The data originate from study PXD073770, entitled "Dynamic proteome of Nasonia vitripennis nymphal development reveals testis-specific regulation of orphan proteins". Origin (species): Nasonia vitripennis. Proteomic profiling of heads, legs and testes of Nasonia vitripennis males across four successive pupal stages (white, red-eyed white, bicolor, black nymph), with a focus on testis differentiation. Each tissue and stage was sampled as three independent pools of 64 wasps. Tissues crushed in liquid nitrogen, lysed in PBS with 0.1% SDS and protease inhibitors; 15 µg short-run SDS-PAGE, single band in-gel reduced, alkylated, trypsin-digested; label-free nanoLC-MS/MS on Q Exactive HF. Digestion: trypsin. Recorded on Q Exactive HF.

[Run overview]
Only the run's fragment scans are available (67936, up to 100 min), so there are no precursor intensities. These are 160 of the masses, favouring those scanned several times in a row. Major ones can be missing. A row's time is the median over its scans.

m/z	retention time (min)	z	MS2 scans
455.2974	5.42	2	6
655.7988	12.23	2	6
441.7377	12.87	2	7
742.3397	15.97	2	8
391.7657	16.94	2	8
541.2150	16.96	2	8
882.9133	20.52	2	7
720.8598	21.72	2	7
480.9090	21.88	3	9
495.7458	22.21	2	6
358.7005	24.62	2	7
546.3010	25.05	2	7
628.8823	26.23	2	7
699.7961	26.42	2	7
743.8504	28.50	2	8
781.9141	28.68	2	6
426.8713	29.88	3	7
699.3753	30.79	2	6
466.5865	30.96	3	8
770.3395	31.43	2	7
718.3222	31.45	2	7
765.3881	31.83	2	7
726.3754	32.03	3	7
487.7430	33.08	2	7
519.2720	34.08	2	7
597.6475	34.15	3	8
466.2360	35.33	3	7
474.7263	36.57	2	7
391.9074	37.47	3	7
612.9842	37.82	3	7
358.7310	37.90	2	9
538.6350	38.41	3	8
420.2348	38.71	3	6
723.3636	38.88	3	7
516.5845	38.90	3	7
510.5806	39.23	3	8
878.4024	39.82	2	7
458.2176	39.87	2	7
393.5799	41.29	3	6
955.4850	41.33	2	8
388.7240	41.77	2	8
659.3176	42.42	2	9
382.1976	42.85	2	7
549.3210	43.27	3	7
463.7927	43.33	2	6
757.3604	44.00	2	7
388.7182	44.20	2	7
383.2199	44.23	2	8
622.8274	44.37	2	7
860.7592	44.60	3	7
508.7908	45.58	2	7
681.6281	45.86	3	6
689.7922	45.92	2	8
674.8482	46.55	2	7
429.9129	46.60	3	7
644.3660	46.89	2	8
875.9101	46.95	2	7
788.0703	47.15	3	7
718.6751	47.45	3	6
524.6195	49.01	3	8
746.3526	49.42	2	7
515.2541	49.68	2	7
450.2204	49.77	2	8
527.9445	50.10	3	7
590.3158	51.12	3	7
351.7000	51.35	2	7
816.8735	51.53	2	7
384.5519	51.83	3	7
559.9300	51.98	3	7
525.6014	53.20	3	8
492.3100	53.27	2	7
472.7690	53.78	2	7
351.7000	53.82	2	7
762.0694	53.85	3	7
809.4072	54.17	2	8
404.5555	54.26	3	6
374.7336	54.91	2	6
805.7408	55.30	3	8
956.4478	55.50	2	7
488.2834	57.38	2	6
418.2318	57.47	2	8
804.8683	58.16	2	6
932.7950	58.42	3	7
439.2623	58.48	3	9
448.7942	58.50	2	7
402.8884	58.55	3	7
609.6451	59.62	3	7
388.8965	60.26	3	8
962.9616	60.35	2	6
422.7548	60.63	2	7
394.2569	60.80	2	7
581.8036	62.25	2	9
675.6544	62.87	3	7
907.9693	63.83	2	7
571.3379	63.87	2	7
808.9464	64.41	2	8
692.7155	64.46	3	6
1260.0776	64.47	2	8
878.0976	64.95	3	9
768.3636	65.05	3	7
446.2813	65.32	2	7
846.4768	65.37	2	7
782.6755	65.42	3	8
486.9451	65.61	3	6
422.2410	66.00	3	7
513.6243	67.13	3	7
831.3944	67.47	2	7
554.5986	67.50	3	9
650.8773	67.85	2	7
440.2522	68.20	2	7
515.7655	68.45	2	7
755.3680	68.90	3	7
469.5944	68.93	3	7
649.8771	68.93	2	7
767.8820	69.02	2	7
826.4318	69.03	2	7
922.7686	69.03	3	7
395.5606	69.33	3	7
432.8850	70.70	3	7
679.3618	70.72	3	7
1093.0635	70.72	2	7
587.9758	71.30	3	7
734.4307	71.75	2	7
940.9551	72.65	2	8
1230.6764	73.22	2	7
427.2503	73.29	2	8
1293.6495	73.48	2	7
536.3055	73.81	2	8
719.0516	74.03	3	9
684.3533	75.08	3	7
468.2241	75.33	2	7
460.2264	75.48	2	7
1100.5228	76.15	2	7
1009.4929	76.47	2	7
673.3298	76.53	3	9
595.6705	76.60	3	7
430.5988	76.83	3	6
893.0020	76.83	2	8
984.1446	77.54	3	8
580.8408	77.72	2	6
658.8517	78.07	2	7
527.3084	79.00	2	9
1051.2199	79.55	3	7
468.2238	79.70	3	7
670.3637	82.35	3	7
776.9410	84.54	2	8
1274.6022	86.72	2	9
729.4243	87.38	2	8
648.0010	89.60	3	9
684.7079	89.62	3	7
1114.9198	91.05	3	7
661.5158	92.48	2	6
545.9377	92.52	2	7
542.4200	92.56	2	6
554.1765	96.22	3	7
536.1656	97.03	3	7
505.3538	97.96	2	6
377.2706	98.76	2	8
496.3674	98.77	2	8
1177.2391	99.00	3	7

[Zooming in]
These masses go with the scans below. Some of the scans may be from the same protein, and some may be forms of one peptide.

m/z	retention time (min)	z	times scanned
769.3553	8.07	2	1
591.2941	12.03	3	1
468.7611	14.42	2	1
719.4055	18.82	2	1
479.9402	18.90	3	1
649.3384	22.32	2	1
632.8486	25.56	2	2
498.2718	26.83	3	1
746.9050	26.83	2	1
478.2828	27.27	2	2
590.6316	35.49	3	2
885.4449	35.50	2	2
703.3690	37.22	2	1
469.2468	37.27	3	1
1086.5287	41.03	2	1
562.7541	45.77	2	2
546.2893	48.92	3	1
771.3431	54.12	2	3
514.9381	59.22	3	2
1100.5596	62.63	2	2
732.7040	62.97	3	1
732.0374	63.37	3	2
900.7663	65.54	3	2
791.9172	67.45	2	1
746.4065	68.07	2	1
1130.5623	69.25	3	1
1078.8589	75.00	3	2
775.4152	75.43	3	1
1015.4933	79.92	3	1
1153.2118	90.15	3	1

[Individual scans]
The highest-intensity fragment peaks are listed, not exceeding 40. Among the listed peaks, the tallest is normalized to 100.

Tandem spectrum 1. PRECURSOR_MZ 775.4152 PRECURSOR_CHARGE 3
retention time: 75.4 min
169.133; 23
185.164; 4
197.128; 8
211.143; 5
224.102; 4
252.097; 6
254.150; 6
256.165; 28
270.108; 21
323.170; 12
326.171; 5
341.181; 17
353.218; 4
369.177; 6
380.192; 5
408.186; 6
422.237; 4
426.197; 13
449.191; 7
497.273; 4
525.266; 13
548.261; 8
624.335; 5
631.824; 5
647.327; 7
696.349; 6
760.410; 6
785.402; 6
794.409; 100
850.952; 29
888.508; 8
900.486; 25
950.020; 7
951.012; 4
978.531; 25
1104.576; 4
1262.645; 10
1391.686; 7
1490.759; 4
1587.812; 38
Best hit: DGPVGVVIPVEGTTDKLVVGC[Carbamidomethyl]GR
How sure: very strong
Fragment matches: y4+ 449.191, y5+ 548.261, y6+ 647.327, y7+ 760.410, y8+ 888.508, y10+ 1104.576, y12+ 1262.645, y12++ 631.824, y13+ 1391.686, y13++ 696.349, y14+ 1490.759, y15+ 1587.812, y15++ 794.409, y16++ 850.952, y17++ 900.486, y18++ 950.020, y19++ 978.531, b3+ 270.108, b4+ 369.177, b5+ 426.197, b6+ 525.266, b7+ 624.335, y15-H2O++ 785.402, b3-H2O+ 252.097, b5-H2O+ 408.186, a4+ 341.181, a6+ 497.273, internal PV-CO 169.133, internal PV 197.128, internal IP 211.143, internal GPV 254.150, internal VGV 256.165, internal PVE 326.171, internal PVGV 353.218

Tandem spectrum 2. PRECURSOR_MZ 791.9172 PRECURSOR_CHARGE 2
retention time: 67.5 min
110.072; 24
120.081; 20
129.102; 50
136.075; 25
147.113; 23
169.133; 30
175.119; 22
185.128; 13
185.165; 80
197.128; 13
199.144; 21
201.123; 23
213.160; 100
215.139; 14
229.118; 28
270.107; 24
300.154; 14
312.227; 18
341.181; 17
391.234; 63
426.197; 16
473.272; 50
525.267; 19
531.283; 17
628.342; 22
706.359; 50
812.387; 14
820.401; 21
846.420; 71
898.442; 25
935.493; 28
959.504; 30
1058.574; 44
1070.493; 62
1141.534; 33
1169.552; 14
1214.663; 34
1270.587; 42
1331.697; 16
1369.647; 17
Compared with scan 1, the neutral mass is about 741.40 Da lighter. The peaks in common include that scan's b3+, b5+ and b6+. Shifted by that mass: that scan's y15+ to 846.420 (y8+ here).
Best hit: DGPVGVVIPVEGTTDK
How sure: strong
Fragment matches: y1+ 147.113, y8+ 846.420, y9+ 959.504, y10+ 1058.574, y12+ 1214.663, b3+ 270.107, b5+ 426.197, b6+ 525.267, y1-H2O+ 129.102, internal VVI 312.227

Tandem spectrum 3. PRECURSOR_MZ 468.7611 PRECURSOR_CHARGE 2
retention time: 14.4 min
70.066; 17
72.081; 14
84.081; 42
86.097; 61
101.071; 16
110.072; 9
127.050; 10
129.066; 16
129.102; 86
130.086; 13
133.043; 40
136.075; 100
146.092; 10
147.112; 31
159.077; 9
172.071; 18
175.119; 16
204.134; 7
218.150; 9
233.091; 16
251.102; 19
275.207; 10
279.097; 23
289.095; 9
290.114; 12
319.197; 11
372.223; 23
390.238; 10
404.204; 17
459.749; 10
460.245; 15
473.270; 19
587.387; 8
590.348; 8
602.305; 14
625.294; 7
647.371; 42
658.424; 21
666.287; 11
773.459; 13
Best hit: YDAAQIKK
How sure: very strong
Fragment matches: y1+ 147.112, y2+ 275.207, y5+ 587.387, y6+ 658.424, b2+ 279.097, y1-H2O+ 129.102, y1-NH3+ 130.086, a2+ 251.102, precursor-NH3++ 460.245, immonium K-NH3 84.081, immonium L/I 86.097, immonium Q 101.071, immonium Y 136.075
Apparently also in the isolation window: AGC[Carbamidomethyl]GSLATAK (2+, m/z 468.23): b2+ 129.066, y2+ 218.150, b3+ 289.095, y3+ 319.197, y4+ 390.238, y6+ 590.348, y7+ 647.371

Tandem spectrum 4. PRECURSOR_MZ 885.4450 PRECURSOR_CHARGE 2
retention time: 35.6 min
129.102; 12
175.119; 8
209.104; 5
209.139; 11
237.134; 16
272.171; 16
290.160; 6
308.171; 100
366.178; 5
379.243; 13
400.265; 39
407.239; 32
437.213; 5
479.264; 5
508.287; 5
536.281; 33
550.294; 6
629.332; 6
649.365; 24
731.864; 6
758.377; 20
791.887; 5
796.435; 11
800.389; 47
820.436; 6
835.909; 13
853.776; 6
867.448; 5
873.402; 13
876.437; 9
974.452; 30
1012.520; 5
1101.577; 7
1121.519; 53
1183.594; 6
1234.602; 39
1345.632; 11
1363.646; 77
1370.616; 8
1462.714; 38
Best hit: VAHVELFTDENDKPR
How sure: very strong
Fragment matches: y1+ 175.119, y2+ 272.171, y3+ 400.265, y5+ 629.332, y6+ 758.377, y7+ 873.402, y8+ 974.452, y9+ 1121.519, y10+ 1234.602, y11+ 1363.646, y12+ 1462.714, y12++ 731.864, y13++ 800.389, y14++ 835.909, b3+ 308.171, b4+ 407.239, b5+ 536.281, b6+ 649.365, b7+ 796.435, b12+ 1370.616, y11-H2O+ 1345.632, b3-H2O+ 290.160, a4+ 379.243, a5+ 508.287, precursor-H2O++ 876.437, internal AH 209.104, internal HV-CO 209.139, internal HV 237.134, internal HVE 366.178, internal AHVE 437.213, internal HVEL 479.264

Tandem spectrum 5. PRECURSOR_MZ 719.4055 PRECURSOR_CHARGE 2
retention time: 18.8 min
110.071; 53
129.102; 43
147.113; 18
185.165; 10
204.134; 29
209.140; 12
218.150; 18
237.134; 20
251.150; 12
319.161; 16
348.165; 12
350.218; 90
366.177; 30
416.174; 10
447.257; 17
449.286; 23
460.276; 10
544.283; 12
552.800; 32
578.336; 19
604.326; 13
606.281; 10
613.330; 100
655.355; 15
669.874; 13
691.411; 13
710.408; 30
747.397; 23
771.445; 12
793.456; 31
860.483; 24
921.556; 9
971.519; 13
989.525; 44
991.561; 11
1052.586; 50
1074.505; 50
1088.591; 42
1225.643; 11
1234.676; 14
Best hit: VLHVELGKDKDGK
How sure: very strong
Fragment matches: y1+ 147.113, y2+ 204.134, y3+ 319.161, y4+ 447.257, y7+ 747.397, y8+ 860.483, y9+ 989.525, y10+ 1088.591, y11+ 1225.643, y11++ 613.330, y12++ 669.874, b3+ 350.218, b4+ 449.286, b6+ 691.411, b9+ 991.561, b11+ 1234.676, y1-H2O+ 129.102, y9-H2O+ 971.519, y11-H2O++ 604.326, a2+ 185.165, internal HV-CO 209.140, internal HV 237.134, internal LH 251.150, internal HVE-H2O 348.165, internal HVE 366.177, internal DKDG 416.174, immonium H 110.071

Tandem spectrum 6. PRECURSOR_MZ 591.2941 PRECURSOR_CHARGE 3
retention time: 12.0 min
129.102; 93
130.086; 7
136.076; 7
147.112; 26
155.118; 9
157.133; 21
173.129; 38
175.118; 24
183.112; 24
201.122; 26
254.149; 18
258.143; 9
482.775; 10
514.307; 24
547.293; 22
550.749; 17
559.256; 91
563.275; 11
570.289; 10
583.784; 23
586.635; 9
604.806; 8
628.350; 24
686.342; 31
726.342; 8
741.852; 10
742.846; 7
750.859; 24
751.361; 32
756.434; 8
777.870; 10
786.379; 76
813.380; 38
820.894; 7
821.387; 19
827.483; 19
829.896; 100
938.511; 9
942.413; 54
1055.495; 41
Best hit: LSAEYDEHAKNPNRK
How sure: very strong
Fragment matches: y1+ 147.112, y4+ 514.307, y5+ 628.350, y7+ 827.483, y8++ 482.775, y9++ 547.293, y10++ 604.806, y11++ 686.342, y12++ 750.859, y13++ 786.379, y14++ 829.896, b2+ 201.122, b14++ 813.380, y1-H2O+ 129.102, y1-NH3+ 130.086, y12-H2O++ 741.852, y13-NH3++ 777.870, y14-H2O++ 820.894, y14-NH3++ 821.387, b2-H2O+ 183.112, b3-H2O+ 254.149, a2+ 173.129, immonium Y 136.076, y12++ isotope 751.361

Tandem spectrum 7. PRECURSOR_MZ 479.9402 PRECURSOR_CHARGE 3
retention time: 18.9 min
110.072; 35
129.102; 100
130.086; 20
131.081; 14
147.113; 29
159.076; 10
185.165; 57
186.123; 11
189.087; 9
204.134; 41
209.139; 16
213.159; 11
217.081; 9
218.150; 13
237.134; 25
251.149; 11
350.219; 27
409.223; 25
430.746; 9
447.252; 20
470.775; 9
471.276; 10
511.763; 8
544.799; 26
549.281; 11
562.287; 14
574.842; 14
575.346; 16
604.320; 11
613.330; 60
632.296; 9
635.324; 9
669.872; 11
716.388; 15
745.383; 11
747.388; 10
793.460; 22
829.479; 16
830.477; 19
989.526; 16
Same neutral mass as scan 5, at another charge and at about the same time. Recurring here: scan 5's b3+, y1+, y2+, y4+, y9+, y11++ and y12++.
Best hit: VLHVELGKDKDGK
How sure: very strong
Fragment matches: y1+ 147.113, y2+ 204.134, y4+ 447.252, y5+ 562.287, y8++ 430.746, y9+ 989.526, y10++ 544.799, y11++ 613.330, y11+++ 409.223, y12++ 669.872, b2+ 213.159, b3+ 350.219, y1-H2O+ 129.102, y1-NH3+ 130.086, y2-H2O+ 186.123, y11-H2O++ 604.320, a2+ 185.165, internal HV-CO 209.139, internal HV 237.134, internal LH 251.149, immonium H 110.072

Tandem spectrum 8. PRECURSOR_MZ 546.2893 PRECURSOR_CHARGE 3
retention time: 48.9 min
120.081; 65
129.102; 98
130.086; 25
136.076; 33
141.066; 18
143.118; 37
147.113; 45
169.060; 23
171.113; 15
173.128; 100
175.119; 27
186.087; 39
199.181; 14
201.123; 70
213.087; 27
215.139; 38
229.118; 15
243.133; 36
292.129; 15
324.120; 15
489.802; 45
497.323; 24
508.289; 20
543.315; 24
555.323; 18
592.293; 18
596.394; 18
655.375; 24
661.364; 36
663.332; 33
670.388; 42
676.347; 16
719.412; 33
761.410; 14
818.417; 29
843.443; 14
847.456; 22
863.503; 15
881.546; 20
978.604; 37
Best hit: ANEPDMPPKLPEGLK picked at isotope +1
How sure: very strong
Fragment matches: y1+ 147.113, y5+ 543.315, y8+ 881.546, y9+ 978.604, y9++ 489.802, y10++ 555.323, y12++ 661.364, b2+ 186.087, y1-H2O+ 129.102, y1-NH3+ 130.086, b2-NH3+ 169.060

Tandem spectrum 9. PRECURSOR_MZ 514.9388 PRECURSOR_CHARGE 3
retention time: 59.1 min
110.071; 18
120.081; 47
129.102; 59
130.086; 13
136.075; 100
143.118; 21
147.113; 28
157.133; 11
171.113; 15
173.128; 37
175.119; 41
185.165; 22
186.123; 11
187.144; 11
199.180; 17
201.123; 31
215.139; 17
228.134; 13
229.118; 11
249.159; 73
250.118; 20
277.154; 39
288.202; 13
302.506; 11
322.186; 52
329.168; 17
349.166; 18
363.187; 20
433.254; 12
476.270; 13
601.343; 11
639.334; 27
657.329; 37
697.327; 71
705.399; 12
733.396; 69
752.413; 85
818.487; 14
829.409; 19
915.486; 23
Best hit: RIYVSNIPYDFR
How sure: strong
Fragment matches: y1+ 175.119, y2+ 322.186, y5+ 697.327, y5++ 349.166, b3+ 433.254, b6+ 733.396, b5-H2O+ 601.343, a6+ 705.399, immonium F 120.081, immonium Y 136.075

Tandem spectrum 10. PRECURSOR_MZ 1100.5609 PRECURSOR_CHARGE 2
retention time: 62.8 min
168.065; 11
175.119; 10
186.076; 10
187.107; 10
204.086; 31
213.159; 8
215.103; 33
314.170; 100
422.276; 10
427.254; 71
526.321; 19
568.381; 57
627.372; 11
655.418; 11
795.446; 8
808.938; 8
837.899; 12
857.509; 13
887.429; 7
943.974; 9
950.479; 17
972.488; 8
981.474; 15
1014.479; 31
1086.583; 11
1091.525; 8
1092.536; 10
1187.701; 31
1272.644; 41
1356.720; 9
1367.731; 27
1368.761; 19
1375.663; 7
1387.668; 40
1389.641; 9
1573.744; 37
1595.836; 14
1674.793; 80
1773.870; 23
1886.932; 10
Best hit: DVVLVTWDGENDTTSPPVKK
How sure: very strong
Fragment matches: y5+ 568.381, y6+ 655.418, y8+ 857.509, y10+ 1086.583, y12+ 1272.644, y13+ 1387.668, y14+ 1573.744, y15+ 1674.793, y15++ 837.899, y16+ 1773.870, y16++ 887.429, y17+ 1886.932, y17++ 943.974, b2+ 215.103, b3+ 314.170, b4+ 427.254, b5+ 526.321, b6+ 627.372, b7-H2O+ 795.446, a2+ 187.107, internal VL 213.159, internal PPVK 422.276

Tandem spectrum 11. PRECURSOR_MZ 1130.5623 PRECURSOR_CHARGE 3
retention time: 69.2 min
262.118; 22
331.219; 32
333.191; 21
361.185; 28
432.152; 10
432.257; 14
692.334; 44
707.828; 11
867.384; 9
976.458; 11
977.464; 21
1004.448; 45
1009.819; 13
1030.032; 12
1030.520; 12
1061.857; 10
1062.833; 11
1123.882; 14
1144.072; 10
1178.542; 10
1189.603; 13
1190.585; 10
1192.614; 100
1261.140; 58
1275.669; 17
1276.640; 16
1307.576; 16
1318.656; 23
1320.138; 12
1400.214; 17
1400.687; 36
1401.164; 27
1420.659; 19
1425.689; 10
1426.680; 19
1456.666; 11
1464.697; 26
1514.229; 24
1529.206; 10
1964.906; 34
Best hit: GFGVVEYDHPVESVQAISMLHNQQLYDRR picked at isotope +2
How sure: strong
Fragment matches: y2+ 331.219, y17++ 1030.032, y19++ 1144.072, y20++ 1192.614, y21++ 1261.140, y22++ 1318.656, y24++ 1464.697, y25++ 1514.229, y27+++ 1061.857, b3+ 262.118, b4+ 361.185, b8+ 867.384, b9+ 1004.448, b27++ 1529.206, a4+ 333.191, precursor-H2O+++ 1123.882

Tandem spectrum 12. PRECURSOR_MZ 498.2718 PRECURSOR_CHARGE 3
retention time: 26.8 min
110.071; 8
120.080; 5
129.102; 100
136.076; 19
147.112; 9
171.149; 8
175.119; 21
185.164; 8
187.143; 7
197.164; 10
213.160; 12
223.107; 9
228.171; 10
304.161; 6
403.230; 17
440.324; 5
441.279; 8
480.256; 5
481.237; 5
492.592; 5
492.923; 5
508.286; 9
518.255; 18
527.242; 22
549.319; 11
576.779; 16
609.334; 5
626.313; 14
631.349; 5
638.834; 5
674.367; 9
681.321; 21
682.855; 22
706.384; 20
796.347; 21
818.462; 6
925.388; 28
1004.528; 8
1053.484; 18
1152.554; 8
Best hit: KLVVKEDYDVER
How sure: very strong
Fragment matches: y1+ 175.119, y2+ 304.161, y3+ 403.230, y4+ 518.255, y5+ 681.321, y6+ 796.347, y7+ 925.388, y8+ 1053.484, y8++ 527.242, y9+ 1152.554, y9++ 576.779, y10++ 626.313, y11++ 682.855, b4+ 440.324, precursor-NH3+++ 492.592, internal LV-CO 185.164, internal LV 213.160, internal VK 228.171, immonium Y 136.076, precursor-NH3+++ isotope 492.923

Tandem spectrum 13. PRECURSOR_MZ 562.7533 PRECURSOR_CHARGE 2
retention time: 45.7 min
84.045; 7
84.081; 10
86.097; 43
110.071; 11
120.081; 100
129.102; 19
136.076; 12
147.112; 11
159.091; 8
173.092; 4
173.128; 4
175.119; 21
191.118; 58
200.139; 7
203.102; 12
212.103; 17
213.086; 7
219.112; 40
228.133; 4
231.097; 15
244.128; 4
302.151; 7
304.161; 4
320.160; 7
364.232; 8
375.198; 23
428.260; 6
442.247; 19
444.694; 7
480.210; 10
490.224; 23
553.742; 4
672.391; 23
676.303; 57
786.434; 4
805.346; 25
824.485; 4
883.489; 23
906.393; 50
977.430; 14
Best hit: FATEWDAER
How sure: very strong
Fragment matches: y1+ 175.119, y2+ 304.161, y3+ 375.198, y4+ 490.224, y5+ 676.303, y6+ 805.346, y7+ 906.393, y8+ 977.430, b2+ 219.112, b3+ 320.160, y7-H2O++ 444.694, y8-H2O++ 480.210, b3-H2O+ 302.151, a2+ 191.118, precursor-H2O++ 553.742, internal AT 173.092, internal TE-CO 203.102, internal TE-H2O 213.086, internal TE 231.097, immonium E-H2O 84.045, immonium F 120.081, immonium W 159.091

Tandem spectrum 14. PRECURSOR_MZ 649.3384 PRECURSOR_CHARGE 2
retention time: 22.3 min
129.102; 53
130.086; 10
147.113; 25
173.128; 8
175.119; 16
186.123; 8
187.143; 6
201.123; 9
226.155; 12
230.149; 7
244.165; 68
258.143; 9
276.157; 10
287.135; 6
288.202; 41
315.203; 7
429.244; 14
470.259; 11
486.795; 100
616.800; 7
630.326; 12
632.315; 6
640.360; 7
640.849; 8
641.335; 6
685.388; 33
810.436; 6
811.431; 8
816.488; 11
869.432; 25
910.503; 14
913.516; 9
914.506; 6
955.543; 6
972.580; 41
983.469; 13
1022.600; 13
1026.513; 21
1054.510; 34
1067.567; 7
Best hit: INC[Carbamidomethyl]RPLDNAPK
How sure: very strong
Fragment matches: y1+ 147.113, y2+ 244.165, y3+ 315.203, y4+ 429.244, y8+ 910.503, b7+ 869.432, b8+ 983.469, b9+ 1054.510, y1-H2O+ 129.102, y1-NH3+ 130.086, y2-H2O+ 226.155, a9+ 1026.513

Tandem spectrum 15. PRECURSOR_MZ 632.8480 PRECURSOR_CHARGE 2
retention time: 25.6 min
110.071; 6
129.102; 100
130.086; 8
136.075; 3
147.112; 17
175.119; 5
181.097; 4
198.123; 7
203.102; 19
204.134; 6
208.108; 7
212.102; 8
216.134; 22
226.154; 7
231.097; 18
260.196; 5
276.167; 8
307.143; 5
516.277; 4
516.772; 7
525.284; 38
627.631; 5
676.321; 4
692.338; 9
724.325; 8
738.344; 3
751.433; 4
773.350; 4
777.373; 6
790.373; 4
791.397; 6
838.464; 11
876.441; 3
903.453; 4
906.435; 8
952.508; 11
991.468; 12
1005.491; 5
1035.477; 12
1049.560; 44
Best hit: SKPNSGSLYAIK
How sure: very strong
Fragment matches: y1+ 147.112, y2+ 260.196, y7+ 751.433, y8+ 838.464, y9+ 952.508, y10+ 1049.560, y10++ 525.284, b2+ 216.134, b10+ 1005.491, y1-H2O+ 129.102, y1-NH3+ 130.086, y10-H2O++ 516.277, y10-NH3++ 516.772, b2-H2O+ 198.123, immonium Y 136.075

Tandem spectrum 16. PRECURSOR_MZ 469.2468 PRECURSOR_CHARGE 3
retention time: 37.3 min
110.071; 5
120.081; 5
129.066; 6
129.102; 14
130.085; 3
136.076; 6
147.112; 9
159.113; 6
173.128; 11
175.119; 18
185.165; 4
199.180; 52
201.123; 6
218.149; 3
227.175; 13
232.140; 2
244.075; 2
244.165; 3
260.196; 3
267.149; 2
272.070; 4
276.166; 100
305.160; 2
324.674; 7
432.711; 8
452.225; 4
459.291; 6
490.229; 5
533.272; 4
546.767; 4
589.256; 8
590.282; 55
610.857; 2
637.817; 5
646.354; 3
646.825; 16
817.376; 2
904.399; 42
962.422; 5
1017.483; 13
Best hit: LLSLDTDRTDTR
How sure: very strong
Fragment matches: y1+ 175.119, y2+ 276.166, y5++ 324.674, y7++ 432.711, y8++ 490.229, y9++ 546.767, y10++ 590.282, y11++ 646.825, b2+ 227.175, y8-NH3+ 962.422, y11-H2O++ 637.817, a2+ 199.180, internal LS-CO 173.128, internal LS 201.123

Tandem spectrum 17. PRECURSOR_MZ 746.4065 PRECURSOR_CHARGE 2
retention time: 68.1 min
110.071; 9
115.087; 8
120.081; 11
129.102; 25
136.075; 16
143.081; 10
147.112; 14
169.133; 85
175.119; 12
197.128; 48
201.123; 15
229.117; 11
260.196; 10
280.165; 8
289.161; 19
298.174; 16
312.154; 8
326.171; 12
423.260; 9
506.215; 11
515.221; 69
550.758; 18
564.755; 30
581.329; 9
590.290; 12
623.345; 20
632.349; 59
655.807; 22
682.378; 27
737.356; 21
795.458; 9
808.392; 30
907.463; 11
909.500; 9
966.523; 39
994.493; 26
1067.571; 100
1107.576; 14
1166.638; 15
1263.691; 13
Best hit: LDPVTGNITSAYLK
How sure: very strong
Fragment matches: y1+ 147.112, y2+ 260.196, y3+ 423.260, y5+ 581.329, y6+ 682.378, y7+ 795.458, y8+ 909.500, y9+ 966.523, y10+ 1067.571, y11+ 1166.638, y12+ 1263.691, y12++ 632.349, b2+ 229.117, b3+ 326.171, y1-H2O+ 129.102, y12-H2O++ 623.345, a2+ 201.123, a3+ 298.174, internal PV-CO 169.133, internal PV 197.128, internal DPV 312.154, immonium Y 136.075
Apparently also in the isolation window: RFEDHTQDVLSVAFSVDNR (3+, m/z 745.70): y1+ 175.119, y2+ 289.161, y5+ 590.290, y6+ 737.356, y7+ 808.392, y8+ 907.463, y9+ 994.493, y10+ 1107.576

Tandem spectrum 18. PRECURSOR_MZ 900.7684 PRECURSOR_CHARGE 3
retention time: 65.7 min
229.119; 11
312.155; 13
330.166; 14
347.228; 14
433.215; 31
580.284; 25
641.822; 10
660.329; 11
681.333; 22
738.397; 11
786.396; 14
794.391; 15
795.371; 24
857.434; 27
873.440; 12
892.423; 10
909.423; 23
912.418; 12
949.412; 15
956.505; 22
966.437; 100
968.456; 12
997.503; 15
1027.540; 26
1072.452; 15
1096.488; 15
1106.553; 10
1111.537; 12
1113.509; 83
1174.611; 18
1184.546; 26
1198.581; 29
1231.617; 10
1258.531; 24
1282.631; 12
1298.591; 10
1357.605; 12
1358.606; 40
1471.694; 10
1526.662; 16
Best hit: GLSKLDNEVAFGGNNAFGNNTFGSNR
How sure: strong
Fragment matches: y4+ 433.215, y5+ 580.284, y6+ 681.333, y7+ 795.371, y8+ 909.423, y9+ 966.437, y10+ 1113.509, y11+ 1184.546, y12+ 1298.591, y15+ 1526.662, b8+ 857.434, b9+ 956.505, b10+ 1027.540, b11+ 1174.611, b12+ 1231.617, b16++ 794.391, y9-NH3+ 949.412, y10-NH3+ 1096.488, internal LD 229.119

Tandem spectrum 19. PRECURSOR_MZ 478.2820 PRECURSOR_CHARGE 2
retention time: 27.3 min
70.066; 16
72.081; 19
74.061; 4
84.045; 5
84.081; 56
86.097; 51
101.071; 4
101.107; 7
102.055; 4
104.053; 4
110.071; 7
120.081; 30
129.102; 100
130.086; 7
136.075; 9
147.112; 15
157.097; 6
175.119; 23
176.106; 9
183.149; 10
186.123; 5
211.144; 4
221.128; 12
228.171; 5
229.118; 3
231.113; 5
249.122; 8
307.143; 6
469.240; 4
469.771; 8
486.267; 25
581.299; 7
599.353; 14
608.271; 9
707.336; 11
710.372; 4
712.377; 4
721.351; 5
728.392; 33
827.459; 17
Best hit: KVELPVDR
How sure: very strong
Fragment matches: y1+ 175.119, y4+ 486.267, y5+ 599.353, y6+ 728.392, y7+ 827.459, b2+ 228.171, y4-NH3+ 469.240, b2-NH3+ 211.144, a1+ 101.107, precursor-NH3++ 469.771, immonium P 70.066, immonium V 72.081, immonium E-H2O 84.045, immonium K-NH3 84.081, immonium L/I 86.097, immonium E 102.055

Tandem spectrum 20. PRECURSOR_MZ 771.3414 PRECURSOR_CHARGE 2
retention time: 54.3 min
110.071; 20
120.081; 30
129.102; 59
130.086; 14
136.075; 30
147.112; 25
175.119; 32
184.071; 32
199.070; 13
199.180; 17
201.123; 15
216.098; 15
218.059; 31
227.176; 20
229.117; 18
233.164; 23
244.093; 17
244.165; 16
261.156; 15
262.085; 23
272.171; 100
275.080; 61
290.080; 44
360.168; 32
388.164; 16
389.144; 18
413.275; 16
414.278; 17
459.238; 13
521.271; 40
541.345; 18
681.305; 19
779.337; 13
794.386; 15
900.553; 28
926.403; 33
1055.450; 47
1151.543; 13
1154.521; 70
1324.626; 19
Best hit: GC[Carbamidomethyl]GIVEFEDSDSVK
How sure: very strong
Fragment matches: y1+ 147.112, y7+ 779.337, y8+ 926.403, y9+ 1055.450, y10+ 1154.521, y12+ 1324.626, b2+ 218.059, b3+ 275.080, b4+ 388.164, y1-H2O+ 129.102, y1-NH3+ 130.086, a4+ 360.168, immonium F 120.081

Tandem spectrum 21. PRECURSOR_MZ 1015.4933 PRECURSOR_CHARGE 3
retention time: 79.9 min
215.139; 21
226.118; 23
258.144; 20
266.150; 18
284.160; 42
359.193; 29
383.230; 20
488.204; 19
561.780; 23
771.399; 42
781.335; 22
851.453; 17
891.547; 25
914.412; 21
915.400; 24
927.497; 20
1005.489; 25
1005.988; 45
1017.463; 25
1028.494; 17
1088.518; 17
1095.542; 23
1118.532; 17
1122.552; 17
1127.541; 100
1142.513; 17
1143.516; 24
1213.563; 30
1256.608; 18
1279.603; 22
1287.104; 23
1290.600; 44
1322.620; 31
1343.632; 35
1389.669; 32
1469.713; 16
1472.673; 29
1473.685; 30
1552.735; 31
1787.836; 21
Best hit: ITSVAFGDPQFDTLYVTTAHVGM[Oxidation]TAEEK
How sure: strong
Fragment matches: y7+ 781.335, y9+ 1017.463, y12+ 1290.600, y13+ 1389.669, y14+ 1552.735, y20++ 1127.541, y22++ 1213.563, y23++ 1287.104, y24++ 1322.620, b2+ 215.139, y2-H2O+ 258.144, y18-H2O++ 1005.988, y20-CH4SO++ 1095.542, y20-H2O++ 1118.532, b3-H2O+ 284.160, b4-H2O+ 383.230, internal PQ 226.118, internal TSVA 359.193

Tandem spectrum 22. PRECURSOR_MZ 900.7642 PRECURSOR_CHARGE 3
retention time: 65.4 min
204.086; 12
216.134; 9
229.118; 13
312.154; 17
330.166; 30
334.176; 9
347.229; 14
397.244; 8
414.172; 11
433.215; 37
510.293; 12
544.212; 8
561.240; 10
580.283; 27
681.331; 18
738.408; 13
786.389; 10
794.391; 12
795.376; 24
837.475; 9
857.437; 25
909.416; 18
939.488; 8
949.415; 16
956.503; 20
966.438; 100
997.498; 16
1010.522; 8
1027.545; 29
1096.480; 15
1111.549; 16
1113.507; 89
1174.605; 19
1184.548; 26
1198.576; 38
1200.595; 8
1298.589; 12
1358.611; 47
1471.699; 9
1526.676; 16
The same precursor as scan 18 and at about the same time. The peaks in common include that scan's y6+, y7+, y8+, y9+, y10+, y11+, y12+ and y15+.
Best hit: GLSKLDNEVAFGGNNAFGNNTFGSNR
How sure: very strong
Fragment matches: y4+ 433.215, y5+ 580.283, y6+ 681.331, y7+ 795.376, y8+ 909.416, y9+ 966.438, y10+ 1113.507, y11+ 1184.548, y12+ 1298.589, y15+ 1526.676, b8+ 857.437, b9+ 956.503, b10+ 1027.545, b11+ 1174.605, b16++ 794.391, y9-NH3+ 949.415, y10-NH3+ 1096.480, b10-NH3+ 1010.522, internal SK 216.134, internal LD 229.118

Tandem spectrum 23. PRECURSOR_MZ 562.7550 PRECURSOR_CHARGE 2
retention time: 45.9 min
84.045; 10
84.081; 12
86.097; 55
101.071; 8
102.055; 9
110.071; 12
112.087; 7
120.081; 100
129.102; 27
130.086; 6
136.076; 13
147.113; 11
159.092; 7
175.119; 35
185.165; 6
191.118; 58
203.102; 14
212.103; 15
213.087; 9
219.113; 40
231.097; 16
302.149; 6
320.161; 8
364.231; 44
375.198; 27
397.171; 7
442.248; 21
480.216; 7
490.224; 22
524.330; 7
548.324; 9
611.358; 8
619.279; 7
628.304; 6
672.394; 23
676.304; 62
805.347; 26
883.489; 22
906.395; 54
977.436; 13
The same precursor as scan 13 and at about the same time. Recurring here: that scan's b3+, y1+, y3+, y4+, y5+, y6+, y7+ and y8+.
Best hit: FATEWDAER
How sure: very strong
Fragment matches: y1+ 175.119, y3+ 375.198, y4+ 490.224, y5+ 676.304, y6+ 805.347, y7+ 906.395, y8+ 977.436, b2+ 219.113, b3+ 320.161, y8-H2O++ 480.216, b3-H2O+ 302.149, a2+ 191.118, internal TE-CO 203.102, internal TE-H2O 213.087, internal TE 231.097, immonium E-H2O 84.045, immonium E 102.055, immonium R-NH3 112.087, immonium F 120.081, immonium W 159.092

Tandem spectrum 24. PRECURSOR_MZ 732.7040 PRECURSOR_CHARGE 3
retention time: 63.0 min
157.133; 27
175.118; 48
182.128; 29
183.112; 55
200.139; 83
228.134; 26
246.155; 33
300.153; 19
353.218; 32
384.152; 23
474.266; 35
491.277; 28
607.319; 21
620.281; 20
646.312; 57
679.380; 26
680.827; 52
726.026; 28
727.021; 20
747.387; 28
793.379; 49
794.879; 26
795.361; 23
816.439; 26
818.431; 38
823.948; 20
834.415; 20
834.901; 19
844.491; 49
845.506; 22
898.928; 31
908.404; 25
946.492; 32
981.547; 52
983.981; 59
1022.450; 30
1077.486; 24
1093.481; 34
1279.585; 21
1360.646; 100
Best hit: QVGLEVAHPGIANDFGDVEAR picked at isotope +2
How sure: very strong
Fragment matches: y1+ 175.118, y2+ 246.155, y4+ 474.266, y6+ 646.312, y7+ 793.379, y8+ 908.404, y9+ 1022.450, y10+ 1093.481, y13+ 1360.646, y13++ 680.827, y16++ 834.415, y17++ 898.928, y19++ 983.981, b2+ 228.134, b7-H2O+ 679.380, b8-H2O+ 816.439, a2+ 200.139, precursor-H2O+++ 726.026, internal GLE 300.153

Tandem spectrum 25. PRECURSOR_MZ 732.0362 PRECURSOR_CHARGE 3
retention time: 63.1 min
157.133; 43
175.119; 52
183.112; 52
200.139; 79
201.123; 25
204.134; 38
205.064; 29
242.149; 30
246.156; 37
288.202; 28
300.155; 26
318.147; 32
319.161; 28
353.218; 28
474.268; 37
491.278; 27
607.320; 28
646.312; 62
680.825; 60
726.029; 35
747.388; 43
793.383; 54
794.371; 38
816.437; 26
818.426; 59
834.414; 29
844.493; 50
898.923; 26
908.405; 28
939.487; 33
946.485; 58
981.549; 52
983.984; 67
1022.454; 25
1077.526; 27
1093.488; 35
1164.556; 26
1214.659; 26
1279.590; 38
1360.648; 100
Best hit: QVGLEVAHPGIANDFGDVEAR
How sure: very strong
Fragment matches: y1+ 175.119, y2+ 246.156, y4+ 474.268, y6+ 646.312, y7+ 793.383, y8+ 908.405, y9+ 1022.454, y10+ 1093.488, y13+ 1360.648, y13++ 680.825, y16++ 834.414, y17++ 898.923, y19++ 983.984, b8-H2O+ 816.437, a2+ 200.139, precursor-H2O+++ 726.029, internal GIA 242.149, internal GLE 300.155

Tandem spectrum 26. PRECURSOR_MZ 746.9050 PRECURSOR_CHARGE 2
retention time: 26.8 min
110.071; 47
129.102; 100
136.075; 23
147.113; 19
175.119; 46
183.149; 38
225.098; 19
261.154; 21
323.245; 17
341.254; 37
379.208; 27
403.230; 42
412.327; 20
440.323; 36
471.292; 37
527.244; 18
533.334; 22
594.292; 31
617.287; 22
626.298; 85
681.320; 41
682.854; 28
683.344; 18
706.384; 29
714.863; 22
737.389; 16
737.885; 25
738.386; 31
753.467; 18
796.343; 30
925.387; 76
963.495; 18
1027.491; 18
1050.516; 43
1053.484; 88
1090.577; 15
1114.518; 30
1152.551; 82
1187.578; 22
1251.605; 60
Same neutral mass as scan 12, at another charge and at about the same time. The peaks in common include scan 12's y3+, y5+, y6+, y7+, y8+, y8++, y9+ and y11++.
Best hit: KLVVKEDYDVER
How sure: very strong
Fragment matches: y1+ 175.119, y3+ 403.230, y5+ 681.320, y6+ 796.343, y7+ 925.387, y8+ 1053.484, y8++ 527.244, y9+ 1152.551, y10+ 1251.605, y11++ 682.854, b3+ 341.254, b4+ 440.323, b9+ 1090.577, b3-H2O+ 323.245, a4+ 412.327, precursor-NH3++ 738.386, immonium Y 136.075
Apparently also in the isolation window: IQHSSSM[Oxidation]PTFSVR (2+, m/z 746.87): b3+ 379.208, y6+ 706.384, y9+ 1027.491, y10+ 1114.518

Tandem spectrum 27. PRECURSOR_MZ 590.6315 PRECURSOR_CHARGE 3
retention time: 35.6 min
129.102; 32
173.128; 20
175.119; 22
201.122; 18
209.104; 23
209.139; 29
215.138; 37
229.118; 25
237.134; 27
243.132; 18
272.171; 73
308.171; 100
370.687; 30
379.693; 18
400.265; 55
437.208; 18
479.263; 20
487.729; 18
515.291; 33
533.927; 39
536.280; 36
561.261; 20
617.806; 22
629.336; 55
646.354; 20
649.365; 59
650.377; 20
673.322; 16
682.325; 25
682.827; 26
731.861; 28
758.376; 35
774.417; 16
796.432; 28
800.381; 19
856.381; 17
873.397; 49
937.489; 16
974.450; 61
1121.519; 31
The same neutral mass as scan 4, in a different charge state and at about the same time. The peaks in common include that scan's y3+, y5+, y6+, y7+, y8+, y9+, y12++ and y13++.
Best hit: VAHVELFTDENDKPR
How sure: very strong
Fragment matches: y1+ 175.119, y2+ 272.171, y3+ 400.265, y4+ 515.291, y5+ 629.336, y6+ 758.376, y6++ 379.693, y7+ 873.397, y7++ 437.208, y8+ 974.450, y8++ 487.729, y9+ 1121.519, y9++ 561.261, y10++ 617.806, y11++ 682.325, y12++ 731.861, y13++ 800.381, y13+++ 533.927, b3+ 308.171, b5+ 536.280, b6+ 649.365, b7+ 796.432, y6-H2O++ 370.687, y7-NH3+ 856.381, y11-H2O++ 673.322, internal VE-CO 201.122, internal AH 209.104, internal HV-CO 209.139, internal EL-CO 215.138, internal VE 229.118, internal HV 237.134, internal EL 243.132, internal HVEL 479.263, y11++ isotope 682.827

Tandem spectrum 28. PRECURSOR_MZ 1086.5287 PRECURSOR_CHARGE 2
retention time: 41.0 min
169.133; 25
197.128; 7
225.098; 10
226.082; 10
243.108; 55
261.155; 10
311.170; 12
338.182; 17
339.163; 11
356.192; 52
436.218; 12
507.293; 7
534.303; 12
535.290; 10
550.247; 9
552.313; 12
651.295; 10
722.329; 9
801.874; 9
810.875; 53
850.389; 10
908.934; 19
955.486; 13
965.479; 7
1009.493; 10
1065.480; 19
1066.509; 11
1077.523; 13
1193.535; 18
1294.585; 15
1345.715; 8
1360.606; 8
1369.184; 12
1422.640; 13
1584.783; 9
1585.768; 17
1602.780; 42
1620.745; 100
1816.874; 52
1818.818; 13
Best hit: QNIPVPTGATGAGGTGAATSSDNK
How sure: very strong
Fragment matches: y2+ 261.155, y5+ 550.247, y6+ 651.295, y7+ 722.329, y9+ 850.389, y12+ 1065.480, y14+ 1193.535, y15+ 1294.585, y17+ 1422.640, y19+ 1620.745, y19++ 810.875, y21+ 1816.874, y21++ 908.934, y22++ 965.479, b2+ 243.108, b3+ 356.192, b5+ 552.313, y19-H2O++ 801.874, b2-H2O+ 225.098, b2-NH3+ 226.082, b3-H2O+ 338.182, b3-NH3+ 339.163, b4-NH3+ 436.218, b5-H2O+ 534.303, b5-NH3+ 535.290, precursor-H2O++ 1077.523, internal PV-CO 169.133, internal PV 197.128

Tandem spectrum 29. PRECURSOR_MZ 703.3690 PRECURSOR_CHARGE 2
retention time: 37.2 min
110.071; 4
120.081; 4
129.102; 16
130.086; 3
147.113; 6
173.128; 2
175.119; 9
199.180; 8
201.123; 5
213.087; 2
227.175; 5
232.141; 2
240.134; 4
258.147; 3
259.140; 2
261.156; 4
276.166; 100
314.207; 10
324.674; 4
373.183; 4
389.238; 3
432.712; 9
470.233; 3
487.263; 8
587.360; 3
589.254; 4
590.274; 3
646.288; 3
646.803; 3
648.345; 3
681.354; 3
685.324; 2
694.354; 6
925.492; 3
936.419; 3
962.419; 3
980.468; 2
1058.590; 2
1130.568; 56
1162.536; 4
Same neutral mass as scan 16, in a different charge state and at about the same time. Shared peaks include that scan's b2+, y1+, y2+ and y7++.
Best hit: LLSLDTDRTDTR
How sure: very strong
Fragment matches: y1+ 175.119, y2+ 276.166, y5+ 648.345, y7++ 432.712, b2+ 227.175, b3+ 314.207, b10+ 1130.568, y2-NH3+ 259.140, y3-H2O+ 373.183, y8-NH3+ 962.419, y10-NH3+ 1162.536, a2+ 199.180, internal LS-CO 173.128, internal LS 201.123

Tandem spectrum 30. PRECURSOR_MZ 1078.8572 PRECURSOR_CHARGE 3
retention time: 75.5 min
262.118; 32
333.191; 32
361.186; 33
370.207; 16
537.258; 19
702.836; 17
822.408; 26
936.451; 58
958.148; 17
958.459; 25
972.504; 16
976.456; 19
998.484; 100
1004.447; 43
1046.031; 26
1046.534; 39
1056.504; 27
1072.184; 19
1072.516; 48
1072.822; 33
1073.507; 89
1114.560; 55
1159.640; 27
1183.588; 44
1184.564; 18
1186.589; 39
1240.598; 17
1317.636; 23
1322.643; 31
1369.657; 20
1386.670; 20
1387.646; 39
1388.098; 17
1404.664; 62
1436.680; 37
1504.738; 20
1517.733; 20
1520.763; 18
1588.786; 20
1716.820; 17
Best hit: GFGVVEYDHPVESVQAISMLHNQQLYDR picked at isotope +3
How sure: strong
Fragment matches: y6+ 822.408, y7+ 936.451, y8+ 1073.507, y8++ 537.258, y9+ 1186.589, y10+ 1317.636, y11+ 1404.664, y11++ 702.836, y13+ 1588.786, y19++ 1114.560, y21++ 1240.598, b3+ 262.118, b4+ 361.186, b9+ 1004.447, y11-NH3+ 1387.646, a4+ 333.191, a9+ 976.456, precursor-NH3+++ 1072.184, internal QQL 370.207, precursor-NH3+++ isotope 1072.516

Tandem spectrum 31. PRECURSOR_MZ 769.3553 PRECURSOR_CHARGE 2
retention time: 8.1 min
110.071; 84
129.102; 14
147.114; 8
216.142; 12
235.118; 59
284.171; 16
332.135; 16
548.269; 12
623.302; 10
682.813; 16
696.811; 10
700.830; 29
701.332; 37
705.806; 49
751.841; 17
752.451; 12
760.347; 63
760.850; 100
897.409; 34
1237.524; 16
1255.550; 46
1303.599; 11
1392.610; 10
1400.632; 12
Best hit: HPDYKPHDTGENK
How sure: strong
Fragment matches: y1+ 147.114, y5+ 548.269, y8+ 897.409, y11+ 1303.599, y12+ 1400.632, y12++ 700.830, b2+ 235.118, y1-H2O+ 129.102, b3-H2O+ 332.135, b5-H2O+ 623.302, precursor-H2O++ 760.347, precursor-NH3++ 760.850, immonium H 110.071, y12++ isotope 701.332

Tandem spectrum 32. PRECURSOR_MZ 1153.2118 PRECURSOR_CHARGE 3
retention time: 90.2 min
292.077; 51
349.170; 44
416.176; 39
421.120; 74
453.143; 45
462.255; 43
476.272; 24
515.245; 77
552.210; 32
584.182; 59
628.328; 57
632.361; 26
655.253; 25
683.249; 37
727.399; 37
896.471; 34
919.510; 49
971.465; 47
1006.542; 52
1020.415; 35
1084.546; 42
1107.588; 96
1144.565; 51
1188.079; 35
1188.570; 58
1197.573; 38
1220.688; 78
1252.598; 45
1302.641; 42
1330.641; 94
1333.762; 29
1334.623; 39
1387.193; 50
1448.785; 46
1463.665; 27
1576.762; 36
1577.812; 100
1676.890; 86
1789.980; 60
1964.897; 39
Best hit: MC[Carbamidomethyl]EYVLGVESPLIC[Carbamidomethyl]DILEHADDTYGIISDK picked at isotope +2
How sure: very strong
Fragment matches: y3+ 349.170, y4+ 462.255, y6+ 632.361, y8+ 896.471, y11+ 1197.573, y12+ 1334.623, y13+ 1463.665, y14+ 1576.762, y17+ 1964.897, y20++ 1144.565, y21++ 1188.079, y22++ 1252.598, y24++ 1330.641, y25++ 1387.193, b2+ 292.077, b3+ 421.120, b4+ 584.182, b5+ 683.249, internal C[Carbamidomethyl]EY 453.143, internal C[Carbamidomethyl]EYV 552.210

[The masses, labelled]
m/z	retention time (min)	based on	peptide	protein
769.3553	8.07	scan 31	HPDYKPHDTGENK	Endoplasmic reticulum lectin 1 (A0A7M7Q439)
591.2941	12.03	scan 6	LSAEYDEHAKNPNRK	Endoplasmic reticulum lectin 1 (A0A7M7Q439)
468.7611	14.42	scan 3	YDAAQIKK	Endoplasmic reticulum lectin 1 (A0A7M7Q439)
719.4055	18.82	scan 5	VLHVELGKDKDGK	RRM domain-containing protein (A0A7M7Q717)
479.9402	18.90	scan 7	VLHVELGKDKDGK	RRM domain-containing protein (A0A7M7Q717)
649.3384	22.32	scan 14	INC[Carbamidomethyl]RPLDNAPK	Endoplasmic reticulum lectin 1 (A0A7M7Q439)
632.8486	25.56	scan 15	SKPNSGSLYAIK	Regucalcin (A0A7M7R298)
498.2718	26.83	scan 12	KLVVKEDYDVER	RRM domain-containing protein (A0A7M7Q717)
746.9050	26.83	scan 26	KLVVKEDYDVER	RRM domain-containing protein (A0A7M7Q717)
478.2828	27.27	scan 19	KVELPVDR	Regucalcin (A0A7M7R298)
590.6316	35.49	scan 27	VAHVELFTDENDKPR	RRM domain-containing protein (A0A7M7Q717)
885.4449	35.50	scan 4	VAHVELFTDENDKPR	RRM domain-containing protein (A0A7M7Q717)
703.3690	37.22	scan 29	LLSLDTDRTDTR	Regucalcin (A0A7M7R298)
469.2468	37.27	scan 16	LLSLDTDRTDTR	Regucalcin (A0A7M7R298)
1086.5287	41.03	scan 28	QNIPVPTGATGAGGTGAATSSDNK	RRM domain-containing protein (A0A7M7Q717)
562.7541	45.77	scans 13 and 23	FATEWDAER	RRM domain-containing protein (A0A7M7Q717)
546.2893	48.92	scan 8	ANEPDMPPKLPEGLK picked at isotope +1	RRM domain-containing protein (A0A7M7Q717)
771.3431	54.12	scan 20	GC[Carbamidomethyl]GIVEFEDSDSVK	RRM domain-containing protein (A0A7M7Q717)
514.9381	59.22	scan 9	RIYVSNIPYDFR	RRM domain-containing protein (A0A7M7Q717)
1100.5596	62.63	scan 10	DVVLVTWDGENDTTSPPVKK	Regucalcin (A0A7M7R298)
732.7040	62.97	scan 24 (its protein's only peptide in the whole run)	QVGLEVAHPGIANDFGDVEAR picked at isotope +2	Innexin (A0A7M7IUF1) (rests on one peptide)
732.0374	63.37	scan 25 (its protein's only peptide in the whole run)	QVGLEVAHPGIANDFGDVEAR	Innexin (A0A7M7IUF1) (rests on one peptide)
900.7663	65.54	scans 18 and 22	GLSKLDNEVAFGGNNAFGNNTFGSNR	RRM domain-containing protein (A0A7M7Q717)
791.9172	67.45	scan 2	DGPVGVVIPVEGTTDK	Regucalcin (A0A7M7R298)
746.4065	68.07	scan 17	LDPVTGNITSAYLK	Regucalcin (A0A7M7R298)
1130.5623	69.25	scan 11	GFGVVEYDHPVESVQAISMLHNQQLYDRR picked at isotope +2	RRM domain-containing protein (A0A7M7Q717)
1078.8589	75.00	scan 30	GFGVVEYDHPVESVQAISMLHNQQLYDR picked at isotope +3	RRM domain-containing protein (A0A7M7Q717)
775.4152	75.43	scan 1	DGPVGVVIPVEGTTDKLVVGC[Carbamidomethyl]GR	Regucalcin (A0A7M7R298)
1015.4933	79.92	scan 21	ITSVAFGDPQFDTLYVTTAHVGM[Oxidation]TAEEK	Regucalcin (A0A7M7R298)
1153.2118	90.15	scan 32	MC[Carbamidomethyl]EYVLGVESPLIC[Carbamidomethyl]DILEHADDTYGIISDK picked at isotope +2	Endoplasmic reticulum lectin 1 (A0A7M7Q439)

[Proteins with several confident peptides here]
- Scans 1, 2, 10, 15, 16, 17, 19, 21 and 29: 8 peptides of Regucalcin (100113493, A0A7M7R298). These scans cover residues 40-108, 245-280 and 282-293 of its 309 residues.
- Scans 3, 6, 14, 31 and 32: 5 peptides of Endoplasmic reticulum lectin 1 (A0A7M7Q439). These scans cover residues 142-164, 236-259 and 457-486 of its 512 residues.
- Scans 4, 5, 7, 8, 9, 11, 12, 13, 18, 20, 22, 23, 26, 27, 28 and 30: 11 peptides of RRM domain-containing protein (A0A7M7Q717). These scans cover residues 61-72, 87-115, 130-141, 172-195, 244-256, 259-287, 295-309, 437-462 and 546-554 of its 574 residues.